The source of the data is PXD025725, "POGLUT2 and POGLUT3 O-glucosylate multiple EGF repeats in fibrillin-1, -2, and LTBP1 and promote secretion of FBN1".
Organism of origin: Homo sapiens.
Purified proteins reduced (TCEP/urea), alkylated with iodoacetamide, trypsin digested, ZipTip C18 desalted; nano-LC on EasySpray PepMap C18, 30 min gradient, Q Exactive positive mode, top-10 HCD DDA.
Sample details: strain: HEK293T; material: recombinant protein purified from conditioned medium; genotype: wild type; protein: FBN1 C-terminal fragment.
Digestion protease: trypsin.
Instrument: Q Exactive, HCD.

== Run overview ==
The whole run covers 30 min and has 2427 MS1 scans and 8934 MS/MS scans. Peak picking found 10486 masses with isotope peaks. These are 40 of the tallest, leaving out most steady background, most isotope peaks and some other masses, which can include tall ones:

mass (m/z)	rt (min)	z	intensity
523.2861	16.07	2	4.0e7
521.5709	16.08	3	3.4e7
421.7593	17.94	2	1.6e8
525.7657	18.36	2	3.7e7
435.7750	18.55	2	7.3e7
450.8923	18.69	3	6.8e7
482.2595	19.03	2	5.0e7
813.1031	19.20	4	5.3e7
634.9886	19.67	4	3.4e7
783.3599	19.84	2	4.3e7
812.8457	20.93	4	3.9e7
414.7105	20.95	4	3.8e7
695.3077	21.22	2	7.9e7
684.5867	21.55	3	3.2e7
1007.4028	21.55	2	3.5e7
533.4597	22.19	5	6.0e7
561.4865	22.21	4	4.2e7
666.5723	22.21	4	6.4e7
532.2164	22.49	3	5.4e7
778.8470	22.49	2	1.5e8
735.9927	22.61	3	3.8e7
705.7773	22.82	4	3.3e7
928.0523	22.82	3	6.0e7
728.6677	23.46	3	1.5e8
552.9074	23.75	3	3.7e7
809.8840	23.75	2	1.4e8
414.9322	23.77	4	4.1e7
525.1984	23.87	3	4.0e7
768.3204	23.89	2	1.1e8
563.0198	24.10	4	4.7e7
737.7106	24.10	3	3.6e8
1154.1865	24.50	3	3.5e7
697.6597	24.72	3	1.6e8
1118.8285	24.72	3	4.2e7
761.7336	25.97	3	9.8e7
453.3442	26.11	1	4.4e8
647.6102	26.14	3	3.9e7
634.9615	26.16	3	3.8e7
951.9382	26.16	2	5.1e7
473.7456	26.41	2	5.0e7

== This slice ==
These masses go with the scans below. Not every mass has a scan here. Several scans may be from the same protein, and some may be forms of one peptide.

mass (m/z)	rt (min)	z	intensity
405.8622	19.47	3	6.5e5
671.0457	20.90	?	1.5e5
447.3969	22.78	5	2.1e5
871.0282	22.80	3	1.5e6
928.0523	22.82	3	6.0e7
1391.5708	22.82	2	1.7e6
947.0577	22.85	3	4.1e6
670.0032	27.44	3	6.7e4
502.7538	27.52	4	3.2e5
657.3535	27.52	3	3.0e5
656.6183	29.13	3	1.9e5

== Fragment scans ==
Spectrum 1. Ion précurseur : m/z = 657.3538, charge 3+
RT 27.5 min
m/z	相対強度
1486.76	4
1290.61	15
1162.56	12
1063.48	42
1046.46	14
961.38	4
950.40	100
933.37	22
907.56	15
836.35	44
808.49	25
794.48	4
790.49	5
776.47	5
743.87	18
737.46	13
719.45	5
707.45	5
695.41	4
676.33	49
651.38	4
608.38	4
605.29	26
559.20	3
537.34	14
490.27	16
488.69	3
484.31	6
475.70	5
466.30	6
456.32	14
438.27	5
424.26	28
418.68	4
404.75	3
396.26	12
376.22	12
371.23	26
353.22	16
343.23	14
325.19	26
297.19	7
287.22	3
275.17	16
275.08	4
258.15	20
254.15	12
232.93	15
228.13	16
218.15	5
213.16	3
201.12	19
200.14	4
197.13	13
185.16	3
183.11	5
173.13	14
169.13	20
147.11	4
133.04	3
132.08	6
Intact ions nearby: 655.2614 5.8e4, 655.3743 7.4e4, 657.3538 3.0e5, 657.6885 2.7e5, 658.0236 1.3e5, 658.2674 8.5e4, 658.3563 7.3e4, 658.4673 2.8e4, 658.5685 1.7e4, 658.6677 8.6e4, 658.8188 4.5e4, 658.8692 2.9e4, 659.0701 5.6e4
Marked peaks: 147.11 [y1]; 218.15 [y2]; 275.17 [y3]; 376.22 [y4]; 490.27 [y5]; 605.29 [y6]; 676.33 [y7]; 836.35 [y8]; 418.68 [y8²⁺]; 950.40 [y9]; 475.70 [y9²⁺]; 1063.48 [y10]; 1162.56 [y11]; 1290.61 [y13]; 743.87 [y15²⁺]; 201.12 [b2]; 371.23 [b4]; 484.31 [b5]; 737.46 [b8]; 808.49 [b9]; 907.56 [b10]; 200.14 [y2-H2O]; 258.15 [y3-NH3]; 933.37 [y9-NH3]; 1046.46 [y10-NH3]; 183.11 [b2-H2O]; 353.22 [b4-H2O]; 466.30 [b5-H2O]; 719.45 [b8-H2O]; 790.49 [b9-H2O]; 173.13 [a2]; 343.23 [a4]; 456.32 [a5]; 169.13 [internal PV-CO]; 185.16 [internal VI-CO]; 197.13 [internal PV]; 213.16 [internal VI]; 228.13 [internal IN]; 254.15 [internal PVG]; 275.08 [internal NC[Carbamidomethyl]]; 325.19 [internal PVGA]; 424.26 [internal PVGAV]; 537.34 [internal PVGAVI]; 133.04 [imm(C(cam))]
Ranking:
  ISLGLPVGAVINC[Carbamidomethyl]ADNTGAK | 0.99
Source protein: Large ribosomal subunit protein uL14 (RPL23, P62829)

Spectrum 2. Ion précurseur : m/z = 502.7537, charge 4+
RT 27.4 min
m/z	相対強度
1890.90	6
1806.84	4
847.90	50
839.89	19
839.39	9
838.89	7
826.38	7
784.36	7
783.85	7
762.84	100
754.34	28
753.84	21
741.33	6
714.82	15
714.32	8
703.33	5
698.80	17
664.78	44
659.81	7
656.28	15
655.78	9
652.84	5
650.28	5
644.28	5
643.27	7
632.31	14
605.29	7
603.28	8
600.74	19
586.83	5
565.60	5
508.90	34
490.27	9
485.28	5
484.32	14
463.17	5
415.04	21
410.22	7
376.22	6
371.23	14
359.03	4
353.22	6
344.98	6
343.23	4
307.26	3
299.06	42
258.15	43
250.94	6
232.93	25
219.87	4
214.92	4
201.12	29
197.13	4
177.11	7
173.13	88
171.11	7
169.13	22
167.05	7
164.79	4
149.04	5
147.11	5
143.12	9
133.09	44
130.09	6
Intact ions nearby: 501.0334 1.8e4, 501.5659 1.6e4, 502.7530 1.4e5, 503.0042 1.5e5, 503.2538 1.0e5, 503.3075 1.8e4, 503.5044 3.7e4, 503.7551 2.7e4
Marked peaks: 147.11 [y1]; 376.22 [y4]; 490.27 [y5]; 664.78 [y13²⁺]; 714.32 [y14²⁺]; 762.84 [y15²⁺]; 847.90 [y17²⁺]; 201.12 [b2]; 371.23 [b4]; 484.32 [b5]; 130.09 [y1-NH3]; 258.15 [y3-NH3]; 655.78 [y13-H2O²⁺]; 656.28 [y13-NH3²⁺]; 753.84 [y15-H2O²⁺]; 754.34 [y15-NH3²⁺]; 838.89 [y17-H2O²⁺]; 839.39 [y17-NH3²⁺]; 353.22 [b4-H2O]; 173.13 [a2]; 343.23 [a4]; 143.12 [internal LG-CO]; 169.13 [internal PV-CO]; 171.11 [internal LG]; 197.13 [internal PV]
Ranking:
  ISLGLPVGAVINC[Carbamidomethyl]ADNTGAK plus a calcium ion in place of two protons (+37.947 Da), site not determined | 0.40
Source protein: Large ribosomal subunit protein uL14 (RPL23, P62829), if the peptide is right

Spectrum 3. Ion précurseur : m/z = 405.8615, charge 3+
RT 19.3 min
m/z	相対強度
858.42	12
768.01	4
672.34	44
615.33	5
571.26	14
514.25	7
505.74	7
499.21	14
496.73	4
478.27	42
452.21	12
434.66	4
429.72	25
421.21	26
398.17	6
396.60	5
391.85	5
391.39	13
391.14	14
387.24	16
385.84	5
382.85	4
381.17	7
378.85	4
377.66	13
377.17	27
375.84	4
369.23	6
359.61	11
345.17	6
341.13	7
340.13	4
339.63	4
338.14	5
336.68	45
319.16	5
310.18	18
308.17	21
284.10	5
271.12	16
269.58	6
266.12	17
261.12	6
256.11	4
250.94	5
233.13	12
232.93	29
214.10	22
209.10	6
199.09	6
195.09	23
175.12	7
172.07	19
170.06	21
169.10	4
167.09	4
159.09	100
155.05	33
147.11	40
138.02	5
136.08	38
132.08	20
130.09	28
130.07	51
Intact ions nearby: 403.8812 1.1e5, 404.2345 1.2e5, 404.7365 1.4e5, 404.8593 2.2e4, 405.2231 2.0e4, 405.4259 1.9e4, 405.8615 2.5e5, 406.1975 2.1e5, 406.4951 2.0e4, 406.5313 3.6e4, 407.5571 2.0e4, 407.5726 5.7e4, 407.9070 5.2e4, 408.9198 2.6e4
Marked peaks: 147.11 [y1]; 310.18 [y2]; 478.27 [y4]; 615.33 [y5]; 308.17 [y5²⁺]; 672.34 [y6]; 336.68 [y6²⁺]; 858.42 [y7]; 429.72 [y7²⁺]; 172.07 [b2]; 130.09 [y1-NH3]; 421.21 [y7-NH3²⁺]; 514.25 [y8-NH3²⁺]; 571.26 [y9-NH3²⁺]; 155.05 [b2-NH3]; 341.13 [b3-NH3]; 167.09 [internal GH-CO]; 169.10 [internal AP]; 195.09 [internal GH]; 209.10 [internal HA]; 233.13 [internal PY-CO]; 261.12 [internal PY]; 266.12 [internal GHA]; 381.17 [internal WGH]; 452.21 [internal WGHA]; 136.08 [imm(Y)]; 159.09 [imm(W)]
Ranking:
  GNWWGHAPYK | 0.99
Source protein: Cysteine-rich secretory protein LCCL domain-containing 1 (CRISPLD1, Q9H336)

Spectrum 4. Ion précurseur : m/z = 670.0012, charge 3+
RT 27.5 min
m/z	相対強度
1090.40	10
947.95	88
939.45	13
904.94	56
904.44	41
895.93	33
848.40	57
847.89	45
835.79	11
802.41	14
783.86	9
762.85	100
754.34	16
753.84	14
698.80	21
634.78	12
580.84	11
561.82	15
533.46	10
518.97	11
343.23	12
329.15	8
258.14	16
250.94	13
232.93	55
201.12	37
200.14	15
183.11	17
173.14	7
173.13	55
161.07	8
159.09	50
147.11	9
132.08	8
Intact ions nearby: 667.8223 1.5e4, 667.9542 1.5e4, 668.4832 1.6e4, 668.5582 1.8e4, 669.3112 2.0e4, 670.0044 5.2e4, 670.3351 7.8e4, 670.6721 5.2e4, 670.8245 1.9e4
Marked peaks: 147.11 [y1]; 762.85 [y15²⁺]; 847.89 [y17²⁺]; 904.44 [y18²⁺]; 947.95 [y19²⁺]; 201.12 [b2]; 200.14 [y2-H2O]; 258.14 [y3-NH3]; 753.84 [y15-H2O²⁺]; 754.34 [y15-NH3²⁺]; 895.93 [y18-NH3²⁺]; 183.11 [b2-H2O]; 173.13 [a2]; 848.40 [y17²⁺ M+1]; 904.94 [y18²⁺ M+1]
Ranking:
  ISLGLPVGAVINC[Carbamidomethyl]ADNTGAK, carrying a calcium ion in place of two protons (+37.947 Da) at an undetermined site | 0.40
Source protein: Large ribosomal subunit protein uL14 (RPL23, P62829), if the peptide is right

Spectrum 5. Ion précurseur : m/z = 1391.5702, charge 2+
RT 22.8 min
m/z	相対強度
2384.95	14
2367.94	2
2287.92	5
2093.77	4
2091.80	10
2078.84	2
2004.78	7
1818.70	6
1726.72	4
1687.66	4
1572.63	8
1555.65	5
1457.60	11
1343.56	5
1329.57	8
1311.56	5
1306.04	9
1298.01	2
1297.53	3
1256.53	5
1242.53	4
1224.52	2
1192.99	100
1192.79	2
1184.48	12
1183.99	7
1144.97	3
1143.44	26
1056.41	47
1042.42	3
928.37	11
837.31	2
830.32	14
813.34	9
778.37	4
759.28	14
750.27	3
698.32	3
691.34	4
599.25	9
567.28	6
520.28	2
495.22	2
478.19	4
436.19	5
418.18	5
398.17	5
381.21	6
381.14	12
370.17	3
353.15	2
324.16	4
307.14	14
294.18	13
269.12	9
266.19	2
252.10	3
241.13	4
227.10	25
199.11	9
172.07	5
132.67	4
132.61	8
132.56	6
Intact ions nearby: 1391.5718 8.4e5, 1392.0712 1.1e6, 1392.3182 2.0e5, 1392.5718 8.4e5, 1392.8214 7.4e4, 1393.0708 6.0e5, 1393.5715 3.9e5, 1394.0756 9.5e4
Marked peaks: 307.14 [y2]; 436.19 [y3]; 599.25 [y4]; 759.28 [y5]; 830.32 [y6]; 1056.41 [y8]; 1143.44 [y9]; 1256.53 [y10]; 1343.56 [y11]; 1457.60 [y12]; 1572.63 [y13]; 1687.66 [y14]; 1818.70 [y15]; 2004.78 [y17]; 2091.80 [y18]; 2287.92 [y20]; 1192.99 [y21²⁺]; 1306.04 [y23²⁺]; 172.07 [b2]; 269.12 [b3]; 398.17 [b4]; 495.22 [b5]; 691.34 [b7]; 778.37 [b8]; 1726.72 [b17]; 418.18 [y3-H2O]; 2367.94 [y21-NH3]; 1183.99 [y21-H2O²⁺]; 1184.48 [y21-NH3²⁺]; 1297.53 [y23-NH3²⁺]; 252.10 [b3-NH3]; 381.14 [b4-NH3]; 478.19 [b5-NH3]; 241.13 [a3]; 370.17 [a4]; 199.11 [internal PE-CO]; 227.10 [internal PE]; 294.18 [internal PPV]; 324.16 [internal PEP]; 381.21 [internal PPVS]; 520.28 [internal PEPPV]; 567.28 [internal PPVSGE]; 750.27 [internal PEAC[Carbamidomethyl]YE]
Ranking:
  GNPEPPVSGEMDDNSLSPEAC[Carbamidomethyl]YEC[Carbamidomethyl]K | 0.99
Source protein: Fibrillin-1 (FBN1, P35555)

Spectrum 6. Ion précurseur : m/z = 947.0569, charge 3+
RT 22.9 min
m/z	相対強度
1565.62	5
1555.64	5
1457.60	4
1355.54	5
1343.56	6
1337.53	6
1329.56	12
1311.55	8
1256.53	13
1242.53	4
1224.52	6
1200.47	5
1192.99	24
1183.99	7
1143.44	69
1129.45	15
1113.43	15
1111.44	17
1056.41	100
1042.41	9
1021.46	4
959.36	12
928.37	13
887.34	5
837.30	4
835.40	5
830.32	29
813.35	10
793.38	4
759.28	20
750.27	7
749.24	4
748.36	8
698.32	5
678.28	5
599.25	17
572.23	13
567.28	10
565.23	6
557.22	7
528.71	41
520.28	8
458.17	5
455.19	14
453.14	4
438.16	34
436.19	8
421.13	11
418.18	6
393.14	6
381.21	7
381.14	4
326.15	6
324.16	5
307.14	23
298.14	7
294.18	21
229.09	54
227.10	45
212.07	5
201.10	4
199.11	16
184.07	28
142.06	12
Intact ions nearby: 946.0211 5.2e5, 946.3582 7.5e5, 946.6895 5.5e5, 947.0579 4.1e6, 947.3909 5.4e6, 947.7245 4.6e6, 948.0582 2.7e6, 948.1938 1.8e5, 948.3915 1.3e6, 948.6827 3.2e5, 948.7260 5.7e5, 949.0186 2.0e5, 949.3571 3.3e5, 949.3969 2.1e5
Relative to scan 5, this peptide measures about 57.02 Da heavier. Shared peaks include that scan's y5, y6, y8, y9, y10, y11, y12 and y21²⁺. Moved by the same mass: scan 5's b2 to 229.09, b3 to 326.15, b4 to 455.19, b7 to 748.36, b8 to 835.40.
Marked peaks: 307.14 [y2]; 436.19 [y3]; 599.25 [y4]; 759.28 [y5]; 830.32 [y6]; 959.36 [y7]; 1056.41 [y8]; 528.71 [y8²⁺]; 1143.44 [y9]; 572.23 [y9²⁺]; 1256.53 [y10]; 1343.56 [y11]; 1457.60 [y12]; 1192.99 [y21²⁺]; 229.09 [b2]; 326.15 [b3]; 455.19 [b4]; 748.36 [b7]; 835.40 [b8]; 1021.46 [b10]; 418.18 [y3-H2O]; 1183.99 [y21-H2O²⁺]; 212.07 [b2-NH3]; 438.16 [b4-NH3]; 1565.62 [b15-H2O]; 201.10 [a2]; 199.11 [internal PE-CO]; 227.10 [internal PE]; 294.18 [internal PPV]; 298.14 [internal PEA]; 324.16 [internal PEP]; 381.21 [internal PPVS]; 453.14 [internal C[Carbamidomethyl]YE]; 458.17 [internal PEAC[Carbamidomethyl]]; 520.28 [internal PEPPV]; 567.28 [internal PPVSGE]; 750.27 [internal PEAC[Carbamidomethyl]YE]
Ranking:
  [Carbamidomethyl]-GNPEPPVSGEMDDNSLSPEAC[Carbamidomethyl]YEC[Carbamidomethyl]K | 0.70
Source protein: Fibrillin-1 (FBN1, P35555), if the peptide is right

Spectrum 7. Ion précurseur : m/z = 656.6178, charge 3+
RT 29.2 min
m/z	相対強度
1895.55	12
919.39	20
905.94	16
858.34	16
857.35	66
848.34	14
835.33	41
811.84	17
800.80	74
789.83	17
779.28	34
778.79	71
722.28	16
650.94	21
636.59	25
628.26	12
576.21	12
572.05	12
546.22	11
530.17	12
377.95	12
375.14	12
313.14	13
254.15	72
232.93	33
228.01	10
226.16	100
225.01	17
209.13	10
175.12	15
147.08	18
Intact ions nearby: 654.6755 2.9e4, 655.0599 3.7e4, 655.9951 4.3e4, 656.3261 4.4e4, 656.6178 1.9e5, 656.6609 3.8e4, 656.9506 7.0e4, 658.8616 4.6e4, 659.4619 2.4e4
Marked peaks: none made
Ranking: unidentified

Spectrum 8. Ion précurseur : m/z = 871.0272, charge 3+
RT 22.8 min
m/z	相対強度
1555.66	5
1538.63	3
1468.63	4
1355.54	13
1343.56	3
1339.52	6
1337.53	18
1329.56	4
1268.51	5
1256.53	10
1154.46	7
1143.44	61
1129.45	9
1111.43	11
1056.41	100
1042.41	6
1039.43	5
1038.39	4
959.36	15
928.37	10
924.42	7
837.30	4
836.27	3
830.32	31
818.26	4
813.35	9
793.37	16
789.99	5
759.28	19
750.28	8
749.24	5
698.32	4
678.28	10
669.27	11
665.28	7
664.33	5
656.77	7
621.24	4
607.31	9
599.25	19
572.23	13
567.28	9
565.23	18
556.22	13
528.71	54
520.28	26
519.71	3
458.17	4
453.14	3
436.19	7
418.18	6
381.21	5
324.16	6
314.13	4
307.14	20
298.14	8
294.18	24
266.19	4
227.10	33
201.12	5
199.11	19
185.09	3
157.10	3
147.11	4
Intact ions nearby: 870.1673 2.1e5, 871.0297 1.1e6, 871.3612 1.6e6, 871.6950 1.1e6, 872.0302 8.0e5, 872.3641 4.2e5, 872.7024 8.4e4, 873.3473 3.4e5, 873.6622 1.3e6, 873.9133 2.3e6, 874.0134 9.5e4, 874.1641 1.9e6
Relative to scan 5, this peptide measures about 171.07 Da lighter. The two peak together, so the shorter may have broken off the longer in the ion source. Shared peaks include that scan's y3, y4, y5, y6, y8, y9, y10 and y11. Shifted by that mass: that scan's b4 to 227.10 (b2 here), b5 to 324.16 (b3 here), b7 to 520.28 (b5 here), b8 to 607.31 (b6 here), b17 to 1555.66 (b15 here).
Marked peaks: 147.11 [y1]; 307.14 [y2]; 436.19 [y3]; 599.25 [y4]; 759.28 [y5]; 830.32 [y6]; 959.36 [y7]; 1056.41 [y8]; 528.71 [y8²⁺]; 1143.44 [y9]; 572.23 [y9²⁺]; 1256.53 [y10]; 1343.56 [y11]; 227.10 [b2]; 324.16 [b3]; 520.28 [b5]; 607.31 [b6]; 664.33 [b7]; 793.37 [b8]; 924.42 [b9]; 1039.43 [b10]; 1154.46 [b11]; 1268.51 [b12]; 1355.54 [b13]; 1468.63 [b14]; 1555.66 [b15]; 418.18 [y3-H2O]; 519.71 [y8-H2O²⁺]; 1337.53 [b13-H2O]; 1538.63 [b15-NH3]; 199.11 [a2]; 157.10 [internal SP-CO]; 185.09 [internal SP]; 201.12 [internal SL]; 294.18 [internal PPV]; 298.14 [internal PEA]; 314.13 [internal SPE]; 381.21 [internal PPVS]; 453.14 [internal C[Carbamidomethyl]YE]; 458.17 [internal PEAC[Carbamidomethyl]]; 567.28 [internal PPVSGE]; 621.24 [internal PEAC[Carbamidomethyl]Y]; 750.28 [internal PEAC[Carbamidomethyl]YE]
Ranking:
  PEPPVSGEMDDNSLSPEAC[Carbamidomethyl]YEC[Carbamidomethyl]K | 0.99
Source protein: Fibrillin-1 (FBN1, P35555)

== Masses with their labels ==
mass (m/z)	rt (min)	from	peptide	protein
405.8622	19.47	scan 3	GNWWGHAPYK	CRISPLD1
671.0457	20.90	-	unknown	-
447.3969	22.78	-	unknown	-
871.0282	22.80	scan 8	PEPPVSGEMDDNSLSPEAC[Carbamidomethyl]YEC[Carbamidomethyl]K	FBN1
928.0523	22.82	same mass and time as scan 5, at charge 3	GNPEPPVSGEMDDNSLSPEAC[Carbamidomethyl]YEC[Carbamidomethyl]K	FBN1
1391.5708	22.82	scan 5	GNPEPPVSGEMDDNSLSPEAC[Carbamidomethyl]YEC[Carbamidomethyl]K	FBN1
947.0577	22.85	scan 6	[Carbamidomethyl]-GNPEPPVSGEMDDNSLSPEAC[Carbamidomethyl]YEC[Carbamidomethyl]K (uncertain)	FBN1, if the peptide is right
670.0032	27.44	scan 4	ISLGLPVGAVINC[Carbamidomethyl]ADNTGAK with a calcium ion in place of two protons (+37.947 Da); the site is not settled (only a guess)	RPL23, if the peptide is right
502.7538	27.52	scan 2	ISLGLPVGAVINC[Carbamidomethyl]ADNTGAK + a calcium ion in place of two protons (+37.947 Da) (site open) (only a guess)	RPL23, if the peptide is right
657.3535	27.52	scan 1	ISLGLPVGAVINC[Carbamidomethyl]ADNTGAK	RPL23
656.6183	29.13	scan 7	unknown	-

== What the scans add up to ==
- Scans 5 and 8: 2 peptides of Fibrillin-1 (FBN1, P35555). These scans cover residues 2695-2719 of its 2871 residues. Scan 6 may belong here too.